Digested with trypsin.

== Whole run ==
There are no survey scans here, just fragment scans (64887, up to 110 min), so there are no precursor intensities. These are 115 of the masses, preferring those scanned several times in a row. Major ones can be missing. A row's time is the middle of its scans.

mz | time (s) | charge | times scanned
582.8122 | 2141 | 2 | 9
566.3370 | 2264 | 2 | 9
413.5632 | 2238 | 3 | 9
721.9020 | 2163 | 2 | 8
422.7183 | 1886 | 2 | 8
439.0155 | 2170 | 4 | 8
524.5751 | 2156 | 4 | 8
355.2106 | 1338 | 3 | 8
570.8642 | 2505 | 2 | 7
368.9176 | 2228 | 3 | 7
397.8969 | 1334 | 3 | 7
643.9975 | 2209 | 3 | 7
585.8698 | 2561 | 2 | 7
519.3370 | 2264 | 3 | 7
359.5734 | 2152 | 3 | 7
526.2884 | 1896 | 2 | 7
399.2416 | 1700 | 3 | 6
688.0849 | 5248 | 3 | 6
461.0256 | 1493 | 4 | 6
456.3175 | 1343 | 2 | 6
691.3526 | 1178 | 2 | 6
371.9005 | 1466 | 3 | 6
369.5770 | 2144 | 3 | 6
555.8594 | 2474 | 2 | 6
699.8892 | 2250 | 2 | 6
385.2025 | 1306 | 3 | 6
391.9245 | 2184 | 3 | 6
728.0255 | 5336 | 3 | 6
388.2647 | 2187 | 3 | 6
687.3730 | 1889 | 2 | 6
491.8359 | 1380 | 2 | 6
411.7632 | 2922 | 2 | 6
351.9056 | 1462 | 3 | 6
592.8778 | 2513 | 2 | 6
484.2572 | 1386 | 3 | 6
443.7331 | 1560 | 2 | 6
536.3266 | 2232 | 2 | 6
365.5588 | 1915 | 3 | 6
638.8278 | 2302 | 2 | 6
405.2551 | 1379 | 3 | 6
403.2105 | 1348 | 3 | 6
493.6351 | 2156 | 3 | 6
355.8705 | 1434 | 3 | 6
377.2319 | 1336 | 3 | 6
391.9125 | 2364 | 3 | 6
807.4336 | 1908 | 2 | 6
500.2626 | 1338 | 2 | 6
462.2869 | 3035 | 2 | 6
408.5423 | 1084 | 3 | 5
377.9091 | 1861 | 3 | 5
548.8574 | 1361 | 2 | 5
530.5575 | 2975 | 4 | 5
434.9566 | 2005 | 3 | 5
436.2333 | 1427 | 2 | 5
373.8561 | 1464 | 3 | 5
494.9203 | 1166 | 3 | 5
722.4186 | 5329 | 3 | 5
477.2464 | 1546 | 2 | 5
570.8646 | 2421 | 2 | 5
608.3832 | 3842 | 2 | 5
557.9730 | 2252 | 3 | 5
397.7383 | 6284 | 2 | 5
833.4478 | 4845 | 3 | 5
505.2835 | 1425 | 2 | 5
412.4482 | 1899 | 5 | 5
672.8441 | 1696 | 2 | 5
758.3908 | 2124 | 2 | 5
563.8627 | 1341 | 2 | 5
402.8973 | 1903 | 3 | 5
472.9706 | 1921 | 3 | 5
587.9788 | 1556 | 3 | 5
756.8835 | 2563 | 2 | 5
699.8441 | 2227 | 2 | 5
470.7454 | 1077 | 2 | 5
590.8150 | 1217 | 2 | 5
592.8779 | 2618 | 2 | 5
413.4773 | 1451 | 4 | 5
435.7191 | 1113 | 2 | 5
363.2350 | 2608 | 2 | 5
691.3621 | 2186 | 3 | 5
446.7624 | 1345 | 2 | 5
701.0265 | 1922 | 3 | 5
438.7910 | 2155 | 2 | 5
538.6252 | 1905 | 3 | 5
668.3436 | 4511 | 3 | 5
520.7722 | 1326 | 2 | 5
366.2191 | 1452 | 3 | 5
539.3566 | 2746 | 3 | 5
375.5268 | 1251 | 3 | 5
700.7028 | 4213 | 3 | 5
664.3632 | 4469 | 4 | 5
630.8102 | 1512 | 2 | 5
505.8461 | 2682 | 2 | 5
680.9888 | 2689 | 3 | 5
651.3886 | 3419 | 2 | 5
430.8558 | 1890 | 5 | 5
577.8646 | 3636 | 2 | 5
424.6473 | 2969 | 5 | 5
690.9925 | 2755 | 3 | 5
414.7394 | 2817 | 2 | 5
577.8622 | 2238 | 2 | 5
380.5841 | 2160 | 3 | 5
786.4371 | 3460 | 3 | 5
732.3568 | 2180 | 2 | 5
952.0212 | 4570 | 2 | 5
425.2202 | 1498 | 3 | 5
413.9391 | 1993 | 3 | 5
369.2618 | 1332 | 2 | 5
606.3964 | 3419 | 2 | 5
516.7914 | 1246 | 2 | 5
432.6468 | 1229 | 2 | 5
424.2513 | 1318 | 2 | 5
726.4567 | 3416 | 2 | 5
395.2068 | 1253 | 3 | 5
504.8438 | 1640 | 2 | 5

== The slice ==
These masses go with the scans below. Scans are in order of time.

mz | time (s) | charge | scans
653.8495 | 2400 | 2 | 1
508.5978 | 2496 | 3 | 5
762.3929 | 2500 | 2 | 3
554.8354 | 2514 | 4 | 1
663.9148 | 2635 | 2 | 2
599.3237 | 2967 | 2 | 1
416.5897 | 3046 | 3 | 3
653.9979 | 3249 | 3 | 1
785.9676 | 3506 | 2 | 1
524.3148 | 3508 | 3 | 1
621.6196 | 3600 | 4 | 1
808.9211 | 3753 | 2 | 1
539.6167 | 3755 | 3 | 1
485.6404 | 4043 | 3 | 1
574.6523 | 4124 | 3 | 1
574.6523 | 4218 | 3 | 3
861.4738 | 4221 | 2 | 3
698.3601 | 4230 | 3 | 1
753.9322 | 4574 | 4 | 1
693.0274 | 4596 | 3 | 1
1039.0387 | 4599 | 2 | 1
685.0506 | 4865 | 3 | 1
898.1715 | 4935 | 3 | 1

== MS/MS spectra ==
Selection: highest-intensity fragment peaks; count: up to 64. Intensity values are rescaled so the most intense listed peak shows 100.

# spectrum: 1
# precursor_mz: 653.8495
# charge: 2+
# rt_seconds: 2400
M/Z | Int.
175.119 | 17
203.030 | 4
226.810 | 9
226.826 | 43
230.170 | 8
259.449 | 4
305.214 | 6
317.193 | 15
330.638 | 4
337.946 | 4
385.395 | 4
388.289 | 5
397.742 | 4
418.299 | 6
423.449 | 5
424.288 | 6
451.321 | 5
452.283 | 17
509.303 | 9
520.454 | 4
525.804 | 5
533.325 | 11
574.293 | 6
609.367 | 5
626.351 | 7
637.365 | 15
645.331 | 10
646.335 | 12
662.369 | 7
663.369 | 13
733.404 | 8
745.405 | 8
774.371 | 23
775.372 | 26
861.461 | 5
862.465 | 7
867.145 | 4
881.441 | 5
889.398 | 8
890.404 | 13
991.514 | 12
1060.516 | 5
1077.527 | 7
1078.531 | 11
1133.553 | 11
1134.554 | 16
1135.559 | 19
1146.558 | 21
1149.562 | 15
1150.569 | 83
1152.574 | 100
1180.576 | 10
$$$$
Matches:
1) [TMTpro]-LDEAQEAAR 99%
Peak assignments: 175.119 (y1) | 305.214 (intact tag) | 317.193 (y3) | 418.299 (b1) | 533.325 (b2) | 574.293 (y5) | 645.331 (y6) | 662.369 (b3) | 733.404 (b4) | 774.371 (y7) | 861.461 (b5) | 889.398 (y8)

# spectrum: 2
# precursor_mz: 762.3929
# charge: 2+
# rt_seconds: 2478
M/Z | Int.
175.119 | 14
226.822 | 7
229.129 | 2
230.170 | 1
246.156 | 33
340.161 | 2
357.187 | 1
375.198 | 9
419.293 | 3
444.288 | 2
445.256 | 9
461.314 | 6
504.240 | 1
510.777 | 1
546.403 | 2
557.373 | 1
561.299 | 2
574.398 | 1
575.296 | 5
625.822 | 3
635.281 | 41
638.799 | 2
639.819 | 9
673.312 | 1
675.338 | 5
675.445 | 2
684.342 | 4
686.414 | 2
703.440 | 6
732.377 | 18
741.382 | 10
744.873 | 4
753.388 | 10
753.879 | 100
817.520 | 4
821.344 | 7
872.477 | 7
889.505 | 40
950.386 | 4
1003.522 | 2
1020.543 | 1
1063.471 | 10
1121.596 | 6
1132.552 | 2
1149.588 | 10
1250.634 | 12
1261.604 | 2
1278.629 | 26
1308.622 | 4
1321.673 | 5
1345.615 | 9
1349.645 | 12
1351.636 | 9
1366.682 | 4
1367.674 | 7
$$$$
Matches:
1) [TMTpro]-RIEADMEEAR 99%
Peak assignments: 175.119 (y1) | 229.129 (y2-NH3) | 246.156 (y2) | 357.187 (y3-H2O) | 375.198 (y3) | 445.256 (b5++) | 461.314 (b1) | 504.240 (y4) | 510.777 (b6++) | 546.403 (a2) | 557.373 (b2-NH3) | 574.398 (b2) | 575.296 (b7++) | 635.281 (y5) | 639.819 (b8++) | 675.338 (b9++) | 675.445 (a3) | 686.414 (b3-NH3) | 703.440 (b3) | 753.388 (prec-H2O++) | 753.879 (prec-NH3++) | 821.344 (y7) | 872.477 (b5-NH3) | 889.505 (b5) | 950.386 (y8) | 1003.522 (b6-NH3) | 1020.543 (b6) | 1063.471 (y9) | 1121.596 (a7) | 1132.552 (b7-NH3) | 1149.588 (b7) | 1250.634 (a8) | 1261.604 (b8-NH3) | 1278.629 (b8)

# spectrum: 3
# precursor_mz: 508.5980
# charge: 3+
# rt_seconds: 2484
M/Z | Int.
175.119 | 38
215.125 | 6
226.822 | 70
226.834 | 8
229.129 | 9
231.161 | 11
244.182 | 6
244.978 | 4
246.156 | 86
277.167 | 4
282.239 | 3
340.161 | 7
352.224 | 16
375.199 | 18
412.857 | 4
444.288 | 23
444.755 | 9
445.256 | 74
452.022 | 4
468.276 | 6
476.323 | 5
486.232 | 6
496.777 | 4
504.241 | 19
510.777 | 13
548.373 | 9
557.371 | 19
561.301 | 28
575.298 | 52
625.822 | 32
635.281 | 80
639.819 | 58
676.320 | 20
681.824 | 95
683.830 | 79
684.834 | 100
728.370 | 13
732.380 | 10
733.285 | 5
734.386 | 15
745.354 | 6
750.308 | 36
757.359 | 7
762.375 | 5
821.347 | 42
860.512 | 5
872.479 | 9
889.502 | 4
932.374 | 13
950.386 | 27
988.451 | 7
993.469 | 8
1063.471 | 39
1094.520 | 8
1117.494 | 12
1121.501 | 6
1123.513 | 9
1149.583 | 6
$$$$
The same neutral mass as scan 2, at another charge and at about the same time. Shared peaks include scan 2's y1, y2, y3, y4, y5, y7, y8 and y9.
Matches:
1) [TMTpro]-RIEADMEEAR 99%
Peak assignments: 175.119 (y1) | 229.129 (y2-NH3) | 231.161 (b1++) | 246.156 (y2) | 352.224 (b3++) | 375.199 (y3) | 445.256 (b5++) | 486.232 (y4-H2O) | 504.241 (y4) | 510.777 (b6++) | 557.371 (b2-NH3) | 575.298 (b7++) | 635.281 (y5) | 639.819 (b8++) | 733.285 (y6-NH3) | 750.308 (y6) | 821.347 (y7) | 872.479 (b5-NH3) | 889.502 (b5) | 932.374 (y8-H2O) | 950.386 (y8) | 1063.471 (y9) | 1149.583 (b7)

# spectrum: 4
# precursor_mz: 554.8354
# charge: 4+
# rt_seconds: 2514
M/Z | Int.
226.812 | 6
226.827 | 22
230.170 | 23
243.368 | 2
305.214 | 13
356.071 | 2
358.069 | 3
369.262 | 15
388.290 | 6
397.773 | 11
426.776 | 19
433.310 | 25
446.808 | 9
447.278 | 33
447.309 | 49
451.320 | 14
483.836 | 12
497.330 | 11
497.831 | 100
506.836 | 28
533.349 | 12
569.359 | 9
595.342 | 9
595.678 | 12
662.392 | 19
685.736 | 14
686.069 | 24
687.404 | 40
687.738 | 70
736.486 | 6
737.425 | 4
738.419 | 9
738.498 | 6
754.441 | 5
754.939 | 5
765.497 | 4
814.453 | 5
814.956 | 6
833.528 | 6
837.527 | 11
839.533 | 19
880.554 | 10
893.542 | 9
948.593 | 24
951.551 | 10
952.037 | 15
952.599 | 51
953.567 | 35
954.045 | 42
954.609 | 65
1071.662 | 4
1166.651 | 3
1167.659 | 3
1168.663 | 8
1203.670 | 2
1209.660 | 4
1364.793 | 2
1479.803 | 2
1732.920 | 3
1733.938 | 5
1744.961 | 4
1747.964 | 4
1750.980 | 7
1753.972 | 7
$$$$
Matches:
1) [TMTpro]-K[TMTpro]DLTAADGQTRK[TMTpro] 99%
Peak assignments: 305.214 (intact tag) | 369.262 (b1++) | 426.776 (b2++) | 433.310 (y1-H2O) | 447.278 (y5++) | 451.320 (y1) | 569.359 (b5++) | 662.392 (b7++) | 754.939 (b9++) | 893.542 (y5) | 948.593 (b3-NH3) | 1364.793 (y10) | 1479.803 (y11)

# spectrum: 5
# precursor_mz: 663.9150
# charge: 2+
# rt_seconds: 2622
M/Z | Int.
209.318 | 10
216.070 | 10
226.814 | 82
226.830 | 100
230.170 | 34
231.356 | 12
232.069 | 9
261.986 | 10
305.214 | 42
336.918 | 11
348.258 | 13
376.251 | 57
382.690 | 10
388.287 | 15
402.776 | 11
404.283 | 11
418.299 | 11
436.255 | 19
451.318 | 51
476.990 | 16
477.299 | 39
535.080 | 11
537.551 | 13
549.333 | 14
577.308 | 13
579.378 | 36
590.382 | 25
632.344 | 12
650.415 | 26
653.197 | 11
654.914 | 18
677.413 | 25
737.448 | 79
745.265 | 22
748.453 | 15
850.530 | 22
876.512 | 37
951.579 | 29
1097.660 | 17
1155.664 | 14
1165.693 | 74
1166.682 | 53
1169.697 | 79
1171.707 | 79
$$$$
Matches:
1) [TMTpro]-ATISAQK[TMTpro] 99%
Peak assignments: 305.214 (intact tag) | 348.258 (a1) | 376.251 (b1) | 451.318 (y1) | 477.299 (b2) | 579.378 (y2) | 590.382 (b3) | 650.415 (y3) | 654.914 (prec-H2O++) | 677.413 (b4) | 737.448 (y4) | 748.453 (b5) | 850.530 (y5) | 876.512 (b6) | 951.579 (y6)

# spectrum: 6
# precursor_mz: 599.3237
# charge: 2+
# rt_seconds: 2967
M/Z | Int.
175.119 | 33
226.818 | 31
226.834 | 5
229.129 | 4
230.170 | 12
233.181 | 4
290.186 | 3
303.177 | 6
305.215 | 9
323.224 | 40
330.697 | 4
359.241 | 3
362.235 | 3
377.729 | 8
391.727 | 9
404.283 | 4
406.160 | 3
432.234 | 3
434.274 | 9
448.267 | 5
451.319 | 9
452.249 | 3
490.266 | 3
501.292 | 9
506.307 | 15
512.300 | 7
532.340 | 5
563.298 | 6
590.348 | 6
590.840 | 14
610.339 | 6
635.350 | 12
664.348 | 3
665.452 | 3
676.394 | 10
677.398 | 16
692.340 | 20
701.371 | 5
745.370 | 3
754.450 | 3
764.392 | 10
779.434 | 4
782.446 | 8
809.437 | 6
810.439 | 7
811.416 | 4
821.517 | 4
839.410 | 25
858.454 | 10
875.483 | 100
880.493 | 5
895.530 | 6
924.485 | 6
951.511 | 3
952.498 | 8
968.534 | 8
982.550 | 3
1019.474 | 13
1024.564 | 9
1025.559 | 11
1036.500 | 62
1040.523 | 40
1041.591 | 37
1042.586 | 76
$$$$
Matches:
1) [TMTpro]-EEEFIAR 99%
Peak assignments: 175.119 (y1) | 229.129 (y2-NH3) | 305.215 (intact tag) | 359.241 (y3) | 506.307 (y4) | 563.298 (b2) | 635.350 (y5) | 664.348 (a3) | 692.340 (b3) | 764.392 (y6) | 811.416 (a4) | 839.410 (b4) | 952.498 (b5)

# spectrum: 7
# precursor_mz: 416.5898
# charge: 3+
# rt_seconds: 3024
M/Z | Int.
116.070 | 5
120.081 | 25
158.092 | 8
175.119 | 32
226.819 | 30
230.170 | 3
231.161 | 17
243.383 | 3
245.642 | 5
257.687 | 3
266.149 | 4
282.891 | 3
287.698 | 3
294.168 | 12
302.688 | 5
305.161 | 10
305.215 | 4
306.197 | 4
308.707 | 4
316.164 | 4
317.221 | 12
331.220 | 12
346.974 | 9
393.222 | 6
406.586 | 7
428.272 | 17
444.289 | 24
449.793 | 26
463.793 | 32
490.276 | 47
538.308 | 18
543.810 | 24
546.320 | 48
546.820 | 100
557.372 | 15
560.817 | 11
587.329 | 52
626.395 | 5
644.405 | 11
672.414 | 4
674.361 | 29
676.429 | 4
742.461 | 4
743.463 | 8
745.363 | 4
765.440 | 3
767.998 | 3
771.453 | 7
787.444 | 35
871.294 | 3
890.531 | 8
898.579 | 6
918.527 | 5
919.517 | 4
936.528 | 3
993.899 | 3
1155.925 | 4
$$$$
Matches:
1) [TMTpro]-RLSPPAFR 99%
Peak assignments: 120.081 (imm F) | 158.092 (y1-NH3) | 175.119 (y1) | 231.161 (b1++) | 245.642 (y4++) | 266.149 (int. PPA) | 294.168 (y5++) | 305.161 (y2-NH3) | 305.215 (intact tag) | 316.164 (int. PAF) | 331.220 (b3++) | 393.222 (y3) | 428.272 (b5++) | 463.793 (b6++) | 490.276 (y4) | 557.372 (b2-NH3) | 587.329 (y5) | 644.405 (b3-NH3) | 674.361 (y6) | 787.444 (y7)

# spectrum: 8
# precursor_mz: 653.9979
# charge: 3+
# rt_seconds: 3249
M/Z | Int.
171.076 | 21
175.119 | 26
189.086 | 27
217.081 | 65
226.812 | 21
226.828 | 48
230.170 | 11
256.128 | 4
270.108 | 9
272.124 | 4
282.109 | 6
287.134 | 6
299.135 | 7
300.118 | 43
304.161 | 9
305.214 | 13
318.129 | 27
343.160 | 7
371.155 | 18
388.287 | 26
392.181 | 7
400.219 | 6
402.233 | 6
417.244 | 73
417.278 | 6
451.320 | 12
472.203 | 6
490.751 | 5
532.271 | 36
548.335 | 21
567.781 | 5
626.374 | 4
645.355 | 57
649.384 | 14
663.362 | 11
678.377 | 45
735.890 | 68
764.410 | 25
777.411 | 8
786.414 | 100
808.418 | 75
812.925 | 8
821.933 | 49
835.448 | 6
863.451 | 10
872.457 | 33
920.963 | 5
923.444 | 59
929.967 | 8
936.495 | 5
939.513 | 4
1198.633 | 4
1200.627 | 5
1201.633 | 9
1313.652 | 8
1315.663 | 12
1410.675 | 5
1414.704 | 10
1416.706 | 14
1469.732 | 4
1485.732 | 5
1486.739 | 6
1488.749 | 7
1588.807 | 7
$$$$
Matches:
1) TDTATDK[TMTpro]DYLDIER 99%
Peak assignments: 175.119 (y1) | 189.086 (a2) | 217.081 (b2) | 287.134 (y2-NH3) | 300.118 (b3-H2O) | 304.161 (y2) | 305.214 (intact tag) | 318.129 (b3) | 371.155 (b4-H2O) | 392.181 (int. DYL) | 400.219 (y3-NH3) | 417.244 (y3) | 472.203 (b5-H2O) | 532.271 (y4) | 548.335 (int. DK[TMTpro]) | 567.781 (b8-H2O++) | 645.355 (y5) | 649.384 (int. TDK[TMTpro]) | 663.362 (int. DK[TMTpro]D) | 678.377 (y8++) | 735.890 (y9++) | 764.410 (int. TDK[TMTpro]D) | 777.411 (y10-H2O++) | 786.414 (y10++) | 808.418 (y6) | 812.925 (y11-H2O++) | 821.933 (y11++) | 863.451 (y12-H2O++) | 872.457 (y12++) | 920.963 (y13-H2O++) | 923.444 (y7) | 929.967 (y13++)

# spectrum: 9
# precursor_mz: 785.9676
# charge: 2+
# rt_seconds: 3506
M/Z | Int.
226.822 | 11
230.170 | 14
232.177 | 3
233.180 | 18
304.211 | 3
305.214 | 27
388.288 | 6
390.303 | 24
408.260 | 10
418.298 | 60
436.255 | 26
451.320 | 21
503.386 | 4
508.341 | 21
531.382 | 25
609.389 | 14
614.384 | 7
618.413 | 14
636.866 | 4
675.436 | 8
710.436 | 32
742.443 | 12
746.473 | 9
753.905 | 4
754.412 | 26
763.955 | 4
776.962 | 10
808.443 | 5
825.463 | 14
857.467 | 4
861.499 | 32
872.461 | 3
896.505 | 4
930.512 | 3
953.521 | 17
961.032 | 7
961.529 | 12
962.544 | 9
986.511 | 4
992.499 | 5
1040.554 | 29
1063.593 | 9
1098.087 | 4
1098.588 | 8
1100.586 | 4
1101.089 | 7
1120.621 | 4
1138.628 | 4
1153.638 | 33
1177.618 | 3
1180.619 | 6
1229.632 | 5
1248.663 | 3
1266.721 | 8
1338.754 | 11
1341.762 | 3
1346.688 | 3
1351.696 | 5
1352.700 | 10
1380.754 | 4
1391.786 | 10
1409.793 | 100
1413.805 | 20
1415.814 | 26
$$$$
Matches:
1) [TMTpro]-ILSGADTTGK[TMTpro] 99%
Peak assignments: 305.214 (intact tag) | 390.303 (a1) | 418.298 (b1) | 451.320 (y1) | 503.386 (a2) | 508.341 (y2) | 531.382 (b2) | 609.389 (y3) | 618.413 (b3) | 675.436 (b4) | 710.436 (y4) | 746.473 (b5) | 776.962 (prec-H2O++) | 808.443 (y5-NH3) | 825.463 (y5) | 861.499 (b6) | 896.505 (y6) | 953.521 (y7) | 962.544 (b7) | 1040.554 (y8) | 1063.593 (b8) | 1120.621 (b9) | 1153.638 (y9)

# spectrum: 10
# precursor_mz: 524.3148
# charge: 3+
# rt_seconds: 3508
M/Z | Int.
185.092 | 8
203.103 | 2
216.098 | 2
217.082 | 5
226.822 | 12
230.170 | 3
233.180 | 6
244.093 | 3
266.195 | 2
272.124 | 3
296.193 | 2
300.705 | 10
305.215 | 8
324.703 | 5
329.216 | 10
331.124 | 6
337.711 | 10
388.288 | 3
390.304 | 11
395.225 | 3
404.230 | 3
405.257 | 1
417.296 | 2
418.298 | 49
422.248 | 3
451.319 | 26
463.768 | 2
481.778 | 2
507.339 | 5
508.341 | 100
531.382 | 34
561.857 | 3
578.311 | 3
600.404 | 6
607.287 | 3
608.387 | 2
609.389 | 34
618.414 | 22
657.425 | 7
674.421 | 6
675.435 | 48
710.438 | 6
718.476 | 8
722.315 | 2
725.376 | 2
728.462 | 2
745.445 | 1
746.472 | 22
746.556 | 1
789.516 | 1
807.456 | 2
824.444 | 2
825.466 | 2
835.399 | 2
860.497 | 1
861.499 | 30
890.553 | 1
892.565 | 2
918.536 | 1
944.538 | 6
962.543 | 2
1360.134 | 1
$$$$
The same neutral mass as scan 9, at another charge and at about the same time. Shared peaks include scan 9's b5, b6, b7, y1, y2, y3, y4 and y5.
Matches:
1) [TMTpro]-ILSGADTTGK[TMTpro] 99%
Peak assignments: 185.092 (int. TT-H2O) | 203.103 (int. TT) | 216.098 (int. SGA) | 217.082 (int. DT) | 244.093 (int. GAD) | 296.193 (y3-H2O++) | 305.215 (intact tag) | 331.124 (int. SGAD) | 390.304 (a1) | 404.230 (y5-H2O++) | 418.298 (b1) | 451.319 (y1) | 508.341 (y2) | 531.382 (b2) | 600.404 (b3-H2O) | 609.389 (y3) | 618.414 (b3) | 657.425 (b4-H2O) | 675.435 (b4) | 710.438 (y4) | 718.476 (a5) | 728.462 (b5-H2O) | 746.472 (b5) | 807.456 (y5-H2O) | 825.466 (y5) | 861.499 (b6) | 944.538 (b7-H2O) | 962.543 (b7)

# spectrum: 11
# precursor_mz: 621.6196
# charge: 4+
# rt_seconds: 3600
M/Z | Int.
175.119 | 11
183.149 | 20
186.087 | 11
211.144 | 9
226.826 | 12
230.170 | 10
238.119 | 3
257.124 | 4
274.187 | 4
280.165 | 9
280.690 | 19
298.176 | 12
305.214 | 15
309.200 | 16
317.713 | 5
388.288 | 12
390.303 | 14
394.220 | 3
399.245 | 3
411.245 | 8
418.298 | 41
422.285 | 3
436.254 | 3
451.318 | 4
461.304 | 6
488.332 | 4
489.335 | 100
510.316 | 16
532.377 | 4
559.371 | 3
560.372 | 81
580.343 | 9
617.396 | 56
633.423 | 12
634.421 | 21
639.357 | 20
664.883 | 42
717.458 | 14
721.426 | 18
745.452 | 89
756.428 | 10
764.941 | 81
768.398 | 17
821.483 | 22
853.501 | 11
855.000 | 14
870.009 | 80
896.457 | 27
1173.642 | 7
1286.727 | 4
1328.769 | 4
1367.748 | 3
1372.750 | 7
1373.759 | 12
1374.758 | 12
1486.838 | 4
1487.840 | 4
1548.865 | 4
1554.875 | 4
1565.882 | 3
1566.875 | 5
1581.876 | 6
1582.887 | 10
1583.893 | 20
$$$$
Matches:
1) [TMTpro]-IAAGQPLSIK[TMTpro]QEEVHVR 99%
Peak assignments: 175.119 (y1) | 183.149 (int. PL-CO) | 186.087 (int. GQ) | 211.144 (int. PL) | 257.124 (int. AGQ) | 274.187 (y2) | 280.165 (int. PLS-H2O) | 298.176 (int. PLS) | 305.214 (intact tag) | 390.303 (a1) | 394.220 (y3-NH3) | 411.245 (y3) | 418.298 (b1) | 489.335 (b2) | 510.316 (y4) | 532.377 (a3) | 560.372 (b3) | 580.343 (y12+++) | 617.396 (b4) | 633.423 (int. SIK[TMTpro]) | 639.357 (y5) | 664.883 (y8++) | 717.458 (a5) | 721.426 (y9++) | 745.452 (b5) | 756.428 (y10-NH3++) | 764.941 (y10++) | 768.398 (y6) | 821.483 (y11++) | 870.009 (y12++) | 896.457 (y7) | 1328.769 (y8)

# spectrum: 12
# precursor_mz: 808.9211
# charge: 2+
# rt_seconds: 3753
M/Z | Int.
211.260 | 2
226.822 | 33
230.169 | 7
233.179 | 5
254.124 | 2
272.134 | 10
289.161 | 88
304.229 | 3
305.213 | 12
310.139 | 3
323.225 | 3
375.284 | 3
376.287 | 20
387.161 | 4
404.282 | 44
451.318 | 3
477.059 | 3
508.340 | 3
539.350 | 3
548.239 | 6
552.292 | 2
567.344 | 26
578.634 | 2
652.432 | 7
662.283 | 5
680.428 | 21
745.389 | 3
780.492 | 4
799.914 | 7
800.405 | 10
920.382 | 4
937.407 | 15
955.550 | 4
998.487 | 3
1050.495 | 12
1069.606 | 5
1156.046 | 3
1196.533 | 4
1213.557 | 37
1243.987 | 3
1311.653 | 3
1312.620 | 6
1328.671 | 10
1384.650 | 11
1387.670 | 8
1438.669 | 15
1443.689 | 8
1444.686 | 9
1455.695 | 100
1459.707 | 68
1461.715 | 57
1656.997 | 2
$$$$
Matches:
1) [TMTpro]-VYIQFNSGDNR 99%
Peak assignments: 272.134 (y2-NH3) | 289.161 (y2) | 305.213 (intact tag) | 376.287 (a1) | 387.161 (y3-NH3) | 404.282 (b1) | 539.350 (a2) | 548.239 (y5) | 567.344 (b2) | 652.432 (a3) | 662.283 (y6) | 680.428 (b3) | 799.914 (prec-H2O++) | 800.405 (prec-NH3++) | 920.382 (y8-NH3) | 937.407 (y8) | 955.550 (b5) | 1050.495 (y9) | 1069.606 (b6) | 1196.533 (y10-NH3) | 1213.557 (y10) | 1311.653 (b9-NH3) | 1328.671 (b9)

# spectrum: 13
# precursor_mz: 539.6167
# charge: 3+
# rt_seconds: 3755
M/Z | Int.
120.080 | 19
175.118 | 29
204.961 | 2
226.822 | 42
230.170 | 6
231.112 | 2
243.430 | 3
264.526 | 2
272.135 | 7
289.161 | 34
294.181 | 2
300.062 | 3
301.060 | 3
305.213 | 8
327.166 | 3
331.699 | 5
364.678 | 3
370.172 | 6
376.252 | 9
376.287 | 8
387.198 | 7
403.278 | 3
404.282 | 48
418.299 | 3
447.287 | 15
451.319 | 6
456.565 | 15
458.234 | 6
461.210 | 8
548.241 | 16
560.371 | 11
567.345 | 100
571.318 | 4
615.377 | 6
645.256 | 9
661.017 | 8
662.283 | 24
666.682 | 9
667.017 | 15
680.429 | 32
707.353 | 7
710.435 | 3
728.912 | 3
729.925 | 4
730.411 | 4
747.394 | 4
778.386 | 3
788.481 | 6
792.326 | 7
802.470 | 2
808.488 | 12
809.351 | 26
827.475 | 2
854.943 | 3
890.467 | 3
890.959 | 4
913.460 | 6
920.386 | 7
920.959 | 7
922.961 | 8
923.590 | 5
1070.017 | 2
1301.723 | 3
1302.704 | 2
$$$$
Same neutral mass as scan 12, in a different charge state and at about the same time. Shared peaks include that scan's b1, b2, b3, y2, y5 and y6.
Matches:
1) [TMTpro]-VYIQFNSGDNR 99%
Peak assignments: 120.080 (imm F) | 175.118 (y1) | 272.135 (y2-NH3) | 289.161 (y2) | 305.213 (intact tag) | 376.287 (a1) | 404.282 (b1) | 461.210 (y4) | 548.241 (y5) | 567.345 (b2) | 645.256 (y6-NH3) | 662.283 (y6) | 680.429 (b3) | 792.326 (y7-NH3) | 808.488 (b4) | 809.351 (y7) | 920.386 (y8-NH3)

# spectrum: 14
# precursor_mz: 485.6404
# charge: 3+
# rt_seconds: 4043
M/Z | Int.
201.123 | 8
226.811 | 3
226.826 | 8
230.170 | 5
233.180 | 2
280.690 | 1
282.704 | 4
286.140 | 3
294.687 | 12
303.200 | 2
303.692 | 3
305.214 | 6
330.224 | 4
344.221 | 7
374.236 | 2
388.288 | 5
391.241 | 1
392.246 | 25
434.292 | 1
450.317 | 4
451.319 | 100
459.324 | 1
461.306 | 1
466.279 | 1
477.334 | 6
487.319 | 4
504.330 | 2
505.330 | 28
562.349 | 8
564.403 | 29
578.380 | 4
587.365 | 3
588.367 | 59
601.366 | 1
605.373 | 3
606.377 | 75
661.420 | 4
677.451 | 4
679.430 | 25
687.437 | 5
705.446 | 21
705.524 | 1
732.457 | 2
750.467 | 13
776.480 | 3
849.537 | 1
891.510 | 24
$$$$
Matches:
1) [TMTpro]-SITVADLK[TMTpro] 99%
Peak assignments: 201.123 (int. TV) | 282.704 (y2++) | 286.140 (int. VAD) | 305.214 (intact tag) | 392.246 (b1) | 434.292 (y1-NH3) | 451.319 (y1) | 477.334 (a2) | 487.319 (b2-H2O) | 505.330 (b2) | 564.403 (y2) | 578.380 (a3) | 588.367 (b3-H2O) | 606.377 (b3) | 661.420 (y3-H2O) | 677.451 (a4) | 679.430 (y3) | 687.437 (b4-H2O) | 705.446 (b4) | 732.457 (y4-H2O) | 750.467 (y4) | 776.480 (b5) | 849.537 (y5) | 891.510 (b6)

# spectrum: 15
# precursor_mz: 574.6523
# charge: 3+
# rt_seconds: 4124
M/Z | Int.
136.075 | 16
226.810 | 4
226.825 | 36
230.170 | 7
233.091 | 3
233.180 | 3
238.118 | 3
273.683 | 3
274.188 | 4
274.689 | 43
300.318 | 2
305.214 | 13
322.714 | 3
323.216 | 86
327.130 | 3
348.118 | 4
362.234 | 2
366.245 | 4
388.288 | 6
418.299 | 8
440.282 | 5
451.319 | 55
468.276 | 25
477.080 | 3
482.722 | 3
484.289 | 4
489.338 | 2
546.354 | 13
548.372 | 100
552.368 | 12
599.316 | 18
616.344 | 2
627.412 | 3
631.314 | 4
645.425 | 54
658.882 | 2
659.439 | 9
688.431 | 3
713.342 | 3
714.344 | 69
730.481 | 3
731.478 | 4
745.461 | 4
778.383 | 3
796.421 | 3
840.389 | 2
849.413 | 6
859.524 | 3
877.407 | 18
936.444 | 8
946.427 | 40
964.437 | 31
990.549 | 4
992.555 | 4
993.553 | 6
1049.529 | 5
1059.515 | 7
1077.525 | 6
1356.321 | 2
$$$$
Matches:
1) [TMTpro]-YMDYSLPPK[TMTpro] 99%
Peak assignments: 136.075 (imm Y) | 274.689 (y2++) | 305.214 (intact tag) | 323.216 (y3++) | 440.282 (a1) | 451.319 (y1) | 468.276 (b1) | 548.372 (y2) | 599.316 (b2) | 627.412 (y3-H2O) | 645.425 (y3) | 714.344 (b3) | 849.413 (a4) | 877.407 (b4) | 936.444 (a5) | 946.427 (b5-H2O) | 964.437 (b5) | 1049.529 (a6) | 1059.515 (b6-H2O) | 1077.525 (b6)

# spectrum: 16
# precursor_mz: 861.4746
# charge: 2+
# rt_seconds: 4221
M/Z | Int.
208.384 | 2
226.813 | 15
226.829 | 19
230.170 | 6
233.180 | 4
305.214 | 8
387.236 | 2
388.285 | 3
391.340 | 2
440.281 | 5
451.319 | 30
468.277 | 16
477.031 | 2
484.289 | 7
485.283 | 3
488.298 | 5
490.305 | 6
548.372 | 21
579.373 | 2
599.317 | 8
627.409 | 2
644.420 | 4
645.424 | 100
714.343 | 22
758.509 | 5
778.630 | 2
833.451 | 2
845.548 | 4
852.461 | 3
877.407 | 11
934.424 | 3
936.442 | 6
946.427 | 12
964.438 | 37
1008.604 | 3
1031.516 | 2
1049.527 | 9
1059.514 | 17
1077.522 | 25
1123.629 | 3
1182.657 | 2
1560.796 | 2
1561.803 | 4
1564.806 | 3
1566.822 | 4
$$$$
The same neutral mass as scan 15, at another charge, but 2 min later. The peaks in common include scan 15's b2, b3, b4, b5, b6, y1, y2 and y3.
Matches:
1) [TMTpro]-YMDYSLPPK[TMTpro] 99%
Peak assignments: 305.214 (intact tag) | 440.281 (a1) | 451.319 (y1) | 468.277 (b1) | 548.372 (y2) | 599.317 (b2) | 627.409 (y3-H2O) | 645.424 (y3) | 714.343 (b3) | 758.509 (y4) | 852.461 (prec-H2O++) | 877.407 (b4) | 936.442 (a5) | 946.427 (b5-H2O) | 964.438 (b5) | 1008.604 (y6) | 1049.527 (a6) | 1059.514 (b6-H2O) | 1077.522 (b6) | 1123.629 (y7)

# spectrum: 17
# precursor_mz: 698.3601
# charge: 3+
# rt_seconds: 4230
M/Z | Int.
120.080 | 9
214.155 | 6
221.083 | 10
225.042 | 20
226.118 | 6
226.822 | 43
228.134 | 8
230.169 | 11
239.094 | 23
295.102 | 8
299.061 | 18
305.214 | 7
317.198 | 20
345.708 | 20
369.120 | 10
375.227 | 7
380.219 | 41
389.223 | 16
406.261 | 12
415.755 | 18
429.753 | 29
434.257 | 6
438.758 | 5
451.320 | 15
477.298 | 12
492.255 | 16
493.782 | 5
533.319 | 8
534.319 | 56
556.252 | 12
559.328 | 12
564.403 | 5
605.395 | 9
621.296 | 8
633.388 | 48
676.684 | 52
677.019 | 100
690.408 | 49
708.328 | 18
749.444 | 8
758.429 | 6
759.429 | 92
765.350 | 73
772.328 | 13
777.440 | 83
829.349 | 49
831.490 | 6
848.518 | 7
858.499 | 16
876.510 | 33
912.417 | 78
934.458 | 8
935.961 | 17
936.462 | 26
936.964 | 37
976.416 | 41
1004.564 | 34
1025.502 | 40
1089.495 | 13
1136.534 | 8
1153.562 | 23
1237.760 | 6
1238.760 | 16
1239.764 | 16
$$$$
Matches:
1) [TMTpro]-TAGVGSVQLFGSEYAM[Oxidation]R 99%
Peak assignments: 120.080 (imm F) | 228.134 (int. AGV) | 305.214 (intact tag) | 406.261 (b1) | 477.298 (b2) | 492.255 (y4-CH4SO) | 534.319 (b3) | 556.252 (y4) | 605.395 (a4) | 621.296 (y5-CH4SO) | 633.388 (b4) | 690.408 (b5) | 708.328 (y6-CH4SO) | 749.444 (a6) | 759.429 (b6-H2O) | 765.350 (y7-CH4SO) | 772.328 (y6) | 777.440 (b6) | 829.349 (y7) | 848.518 (a7) | 858.499 (b7-H2O) | 876.510 (b7) | 912.417 (y8-CH4SO) | 976.416 (y8) | 1004.564 (b8) | 1025.502 (y9-CH4SO) | 1089.495 (y9) | 1153.562 (y10-CH4SO)

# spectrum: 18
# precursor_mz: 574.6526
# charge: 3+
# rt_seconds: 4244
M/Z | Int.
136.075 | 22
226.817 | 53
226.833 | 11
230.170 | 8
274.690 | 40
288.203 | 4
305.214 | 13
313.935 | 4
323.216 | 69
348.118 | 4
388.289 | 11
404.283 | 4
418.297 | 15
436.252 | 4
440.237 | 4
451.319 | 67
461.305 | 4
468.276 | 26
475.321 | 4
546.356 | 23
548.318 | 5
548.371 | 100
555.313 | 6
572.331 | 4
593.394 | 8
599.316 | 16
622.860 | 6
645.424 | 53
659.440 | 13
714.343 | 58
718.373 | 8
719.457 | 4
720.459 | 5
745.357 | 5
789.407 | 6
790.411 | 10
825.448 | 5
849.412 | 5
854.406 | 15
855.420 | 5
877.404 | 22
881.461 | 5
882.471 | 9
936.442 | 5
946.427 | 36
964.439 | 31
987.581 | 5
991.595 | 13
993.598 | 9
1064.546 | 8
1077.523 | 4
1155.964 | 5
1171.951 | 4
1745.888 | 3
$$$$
The same precursor as scan 15, but 2 min later. Shared peaks include scan 15's b4, b5, b6, y1, y2, y2++, y3 and y3++.
Matches:
1) [TMTpro]-YMDYSLPPK[TMTpro] 99%
Peak assignments: 136.075 (imm Y) | 274.690 (y2++) | 305.214 (intact tag) | 323.216 (y3++) | 451.319 (y1) | 468.276 (b1) | 548.371 (y2) | 599.316 (b2) | 645.424 (y3) | 714.343 (b3) | 849.412 (a4) | 877.404 (b4) | 936.442 (a5) | 946.427 (b5-H2O) | 964.439 (b5) | 1077.523 (b6)

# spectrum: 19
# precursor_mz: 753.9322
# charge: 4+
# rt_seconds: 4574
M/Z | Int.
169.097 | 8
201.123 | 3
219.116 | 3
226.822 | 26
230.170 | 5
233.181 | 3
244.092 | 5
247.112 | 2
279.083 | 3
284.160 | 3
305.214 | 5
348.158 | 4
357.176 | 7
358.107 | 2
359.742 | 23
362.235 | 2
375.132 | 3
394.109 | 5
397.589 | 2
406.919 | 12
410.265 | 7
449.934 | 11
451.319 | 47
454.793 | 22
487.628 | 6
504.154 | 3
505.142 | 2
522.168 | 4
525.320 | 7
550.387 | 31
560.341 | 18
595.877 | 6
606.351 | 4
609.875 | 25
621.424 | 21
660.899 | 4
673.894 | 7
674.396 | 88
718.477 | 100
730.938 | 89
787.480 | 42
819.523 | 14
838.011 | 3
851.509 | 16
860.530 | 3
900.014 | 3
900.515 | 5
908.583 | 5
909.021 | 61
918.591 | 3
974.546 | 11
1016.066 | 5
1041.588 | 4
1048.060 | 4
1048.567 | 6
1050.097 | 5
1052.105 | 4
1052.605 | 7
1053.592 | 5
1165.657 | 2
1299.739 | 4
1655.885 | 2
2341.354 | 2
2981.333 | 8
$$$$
Matches:
1) [TMTpro]-GNK[TMTpro]PNVELIQDMM[Oxidation]VTPAVK[TMTpro] 80%
2) [TMTpro]-GNK[TMTpro]PNVELIQDM[Oxidation]MVTPAVK[TMTpro] 20%
Too few site-determining ions to place the modification firmly.
Peak assignments (top candidate): 169.097 (int. PA) | 201.123 (int. VT) | 219.116 (int. M[Oxidation]V-CO) | 244.092 (int. QD) | 247.112 (int. M[Oxidation]V) | 279.083 (int. MM[Oxidation]) | 305.214 (intact tag) | 348.158 (int. M[Oxidation]VT) | 357.176 (int. IQD) | 359.742 (y4++) | 362.235 (b1) | 375.132 (int. QDM) | 394.109 (int. DMM[Oxidation]) | 410.265 (y5++) | 451.319 (y1) | 454.793 (b3++) | 522.168 (int. QDMM[Oxidation]) | 550.387 (y2) | 560.341 (b5++) | 609.875 (b6++) | 621.424 (y3) | 674.396 (b7++) | 718.477 (y4) | 730.938 (b8++) | 787.480 (b9++) | 819.523 (y5) | 851.509 (b10++) | 900.014 (b11-H2O++) | 900.515 (b11-NH3++) | 908.583 (b3) | 909.021 (b11++) | 918.591 (y6) | 974.546 (b12++) | 1048.060 (b13++) | 1048.567 (b13++ isotope)

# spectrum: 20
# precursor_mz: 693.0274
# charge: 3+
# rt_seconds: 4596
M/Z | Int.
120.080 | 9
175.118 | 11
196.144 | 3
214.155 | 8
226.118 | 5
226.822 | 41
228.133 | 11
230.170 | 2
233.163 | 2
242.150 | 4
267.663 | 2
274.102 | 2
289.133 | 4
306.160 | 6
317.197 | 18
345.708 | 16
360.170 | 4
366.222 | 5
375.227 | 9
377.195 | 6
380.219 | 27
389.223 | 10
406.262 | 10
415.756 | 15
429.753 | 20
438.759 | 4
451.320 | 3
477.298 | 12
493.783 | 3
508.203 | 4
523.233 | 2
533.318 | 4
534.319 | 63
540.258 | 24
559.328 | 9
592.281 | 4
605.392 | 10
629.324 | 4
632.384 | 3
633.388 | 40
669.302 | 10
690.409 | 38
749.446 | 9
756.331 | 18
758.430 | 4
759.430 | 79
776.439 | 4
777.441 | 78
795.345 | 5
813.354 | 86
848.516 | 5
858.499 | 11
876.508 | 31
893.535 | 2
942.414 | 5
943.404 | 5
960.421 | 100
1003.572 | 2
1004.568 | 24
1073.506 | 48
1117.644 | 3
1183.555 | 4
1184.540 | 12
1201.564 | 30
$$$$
Compared with scan 17, this peptide measures about 16.00 Da lighter. The peaks in common include scan 17's b1, b2, b3, b4, b5, b6, b7 and b8. Moved by the same mass: that scan's y4 to 540.258, y6 to 756.331, y7 to 813.354, y8 to 960.421, y9 to 1073.506.
Matches:
1) [TMTpro]-TAGVGSVQLFGSEYAMR 99%
Peak assignments: 120.080 (imm F) | 175.118 (y1) | 214.155 (int. QL-CO) | 228.133 (int. VQ) | 242.150 (int. QL) | 274.102 (int. GSE) | 289.133 (y2-NH3) | 306.160 (y2) | 360.170 (y3-NH3) | 377.195 (y3) | 406.262 (b1) | 477.298 (b2) | 523.233 (y4-NH3) | 534.319 (b3) | 540.258 (y4) | 592.281 (y10-H2O++) | 605.392 (a4) | 633.388 (b4) | 669.302 (y5) | 690.409 (b5) | 749.446 (a6) | 756.331 (y6) | 759.430 (b6-H2O) | 777.441 (b6) | 795.345 (y7-H2O) | 813.354 (y7) | 848.516 (a7) | 858.499 (b7-H2O) | 876.508 (b7) | 942.414 (y8-H2O) | 943.404 (y8-NH3) | 960.421 (y8) | 1004.568 (b8) | 1073.506 (y9) | 1117.644 (b9) | 1183.555 (y10-H2O) | 1184.540 (y10-NH3) | 1201.564 (y10)

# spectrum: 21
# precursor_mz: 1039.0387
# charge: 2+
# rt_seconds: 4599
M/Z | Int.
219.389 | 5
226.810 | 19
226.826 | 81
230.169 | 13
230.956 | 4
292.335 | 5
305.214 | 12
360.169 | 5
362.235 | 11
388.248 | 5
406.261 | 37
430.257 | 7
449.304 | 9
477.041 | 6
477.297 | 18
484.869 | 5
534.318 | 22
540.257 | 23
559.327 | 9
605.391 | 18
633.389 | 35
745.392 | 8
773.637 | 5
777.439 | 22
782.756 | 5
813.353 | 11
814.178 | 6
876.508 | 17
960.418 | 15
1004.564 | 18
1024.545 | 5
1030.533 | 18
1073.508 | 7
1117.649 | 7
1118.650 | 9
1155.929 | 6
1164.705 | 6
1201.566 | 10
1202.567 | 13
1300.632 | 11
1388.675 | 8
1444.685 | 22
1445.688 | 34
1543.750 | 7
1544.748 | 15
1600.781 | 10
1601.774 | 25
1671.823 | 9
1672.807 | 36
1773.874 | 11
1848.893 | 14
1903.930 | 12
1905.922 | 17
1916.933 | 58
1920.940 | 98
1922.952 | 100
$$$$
The same neutral mass as scan 20, in a different charge state and at about the same time. Recurring here: scan 20's b7, b8, b9, y4, y7, y8, y9 and y10.
Matches:
1) [TMTpro]-TAGVGSVQLFGSEYAMR 99%
Peak assignments: 305.214 (intact tag) | 360.169 (y3-NH3) | 406.261 (b1) | 449.304 (a2) | 477.297 (b2) | 534.318 (b3) | 540.257 (y4) | 605.391 (a4) | 633.389 (b4) | 777.439 (b6) | 813.353 (y7) | 876.508 (b7) | 960.418 (y8) | 1004.564 (b8) | 1073.508 (y9) | 1117.649 (b9) | 1118.650 (b9 isotope) | 1201.566 (y10) | 1202.567 (y10 isotope) | 1300.632 (y11) | 1444.685 (y13) | 1445.688 (y13 isotope) | 1543.750 (y14) | 1600.781 (y15) | 1671.823 (y16)

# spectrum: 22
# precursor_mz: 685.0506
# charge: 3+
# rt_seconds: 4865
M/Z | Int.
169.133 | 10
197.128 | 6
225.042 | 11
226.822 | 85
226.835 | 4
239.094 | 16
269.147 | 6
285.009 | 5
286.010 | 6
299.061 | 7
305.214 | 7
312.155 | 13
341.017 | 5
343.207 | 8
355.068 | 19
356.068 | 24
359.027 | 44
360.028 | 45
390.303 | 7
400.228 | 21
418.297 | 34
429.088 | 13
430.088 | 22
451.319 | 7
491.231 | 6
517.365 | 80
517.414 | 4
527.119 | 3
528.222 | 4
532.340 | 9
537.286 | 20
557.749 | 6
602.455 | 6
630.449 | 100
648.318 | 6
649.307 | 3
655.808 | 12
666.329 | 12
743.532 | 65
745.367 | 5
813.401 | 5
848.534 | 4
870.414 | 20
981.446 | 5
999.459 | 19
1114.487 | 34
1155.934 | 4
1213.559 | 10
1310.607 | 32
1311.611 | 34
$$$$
Matches:
1) [TMTpro]-LVILPVDQ[Deamidated]GFEHGPAR 99%
Peak assignments: 169.133 (int. PV-CO) | 197.128 (int. PV) | 269.147 (y5++) | 305.214 (intact tag) | 312.155 (int. PVD) | 343.207 (y3) | 390.303 (a1) | 400.228 (y4) | 418.297 (b1) | 491.231 (y9-H2O++) | 517.365 (b2) | 537.286 (y5) | 557.749 (y10++) | 602.455 (a3) | 630.449 (b3) | 648.318 (y6-H2O) | 649.307 (y6-NH3) | 655.808 (y12++) | 666.329 (y6) | 743.532 (b4) | 813.401 (y7) | 870.414 (y8) | 981.446 (y9-H2O) | 999.459 (y9) | 1114.487 (y10) | 1213.559 (y11) | 1310.607 (y12) | 1311.611 (y12 isotope)

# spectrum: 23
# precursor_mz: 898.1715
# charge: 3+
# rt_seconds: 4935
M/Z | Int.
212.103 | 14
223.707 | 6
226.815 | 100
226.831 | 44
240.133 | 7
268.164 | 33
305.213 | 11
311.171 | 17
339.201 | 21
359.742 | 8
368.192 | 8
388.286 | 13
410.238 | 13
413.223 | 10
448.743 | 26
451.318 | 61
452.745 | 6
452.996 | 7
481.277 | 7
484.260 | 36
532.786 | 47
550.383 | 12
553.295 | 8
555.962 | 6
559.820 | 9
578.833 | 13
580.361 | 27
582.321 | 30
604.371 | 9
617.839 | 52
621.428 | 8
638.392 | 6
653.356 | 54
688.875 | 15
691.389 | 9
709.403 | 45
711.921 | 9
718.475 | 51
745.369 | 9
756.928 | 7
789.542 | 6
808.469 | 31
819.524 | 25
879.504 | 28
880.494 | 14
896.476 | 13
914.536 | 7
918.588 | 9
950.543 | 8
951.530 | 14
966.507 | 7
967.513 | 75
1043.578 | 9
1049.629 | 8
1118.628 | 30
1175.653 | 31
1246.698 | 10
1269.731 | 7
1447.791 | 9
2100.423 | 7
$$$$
Matches:
1) GNK[TMTpro]PNVELIQDMMVTPAVK[TMTpro] 99%
Peak assignments: 268.164 (int. PAV) | 305.213 (intact tag) | 311.171 (int. PNV) | 359.742 (y4++) | 451.318 (y1) | 550.383 (y2) | 553.295 (int. PNVEL) | 578.833 (b8++) | 582.321 (y8-NH3++) | 604.371 (b3) | 621.428 (y3) | 718.475 (y4) | 756.928 (b11++) | 819.524 (y5) | 914.536 (b6) | 918.588 (y6) | 1043.578 (b7) | 1049.629 (y7) | 1269.731 (b9)

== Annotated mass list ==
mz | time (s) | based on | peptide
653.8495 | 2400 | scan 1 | [TMTpro]-LDEAQEAAR
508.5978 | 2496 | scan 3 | [TMTpro]-RIEADMEEAR
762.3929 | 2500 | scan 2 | [TMTpro]-RIEADMEEAR
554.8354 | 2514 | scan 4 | [TMTpro]-K[TMTpro]DLTAADGQTRK[TMTpro]
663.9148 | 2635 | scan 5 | [TMTpro]-ATISAQK[TMTpro]
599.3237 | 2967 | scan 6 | [TMTpro]-EEEFIAR
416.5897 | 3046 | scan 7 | [TMTpro]-RLSPPAFR
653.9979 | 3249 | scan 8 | TDTATDK[TMTpro]DYLDIER
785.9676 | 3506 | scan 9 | [TMTpro]-ILSGADTTGK[TMTpro]
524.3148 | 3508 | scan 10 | [TMTpro]-ILSGADTTGK[TMTpro]
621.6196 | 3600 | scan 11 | [TMTpro]-IAAGQPLSIK[TMTpro]QEEVHVR
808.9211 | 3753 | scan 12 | [TMTpro]-VYIQFNSGDNR
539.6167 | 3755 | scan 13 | [TMTpro]-VYIQFNSGDNR
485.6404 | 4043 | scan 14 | [TMTpro]-SITVADLK[TMTpro]
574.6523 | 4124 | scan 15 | [TMTpro]-YMDYSLPPK[TMTpro]
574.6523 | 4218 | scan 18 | [TMTpro]-YMDYSLPPK[TMTpro]
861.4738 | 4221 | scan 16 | [TMTpro]-YMDYSLPPK[TMTpro]
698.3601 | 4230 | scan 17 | [TMTpro]-TAGVGSVQLFGSEYAM[Oxidation]R
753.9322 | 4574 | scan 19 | [TMTpro]-GNK[TMTpro]PNVELIQDMM[Oxidation]VTPAVK[TMTpro] (site uncertain)
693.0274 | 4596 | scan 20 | [TMTpro]-TAGVGSVQLFGSEYAMR
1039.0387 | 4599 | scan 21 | [TMTpro]-TAGVGSVQLFGSEYAMR
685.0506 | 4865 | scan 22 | [TMTpro]-LVILPVDQ[Deamidated]GFEHGPAR
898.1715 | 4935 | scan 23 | GNK[TMTpro]PNVELIQDMMVTPAVK[TMTpro]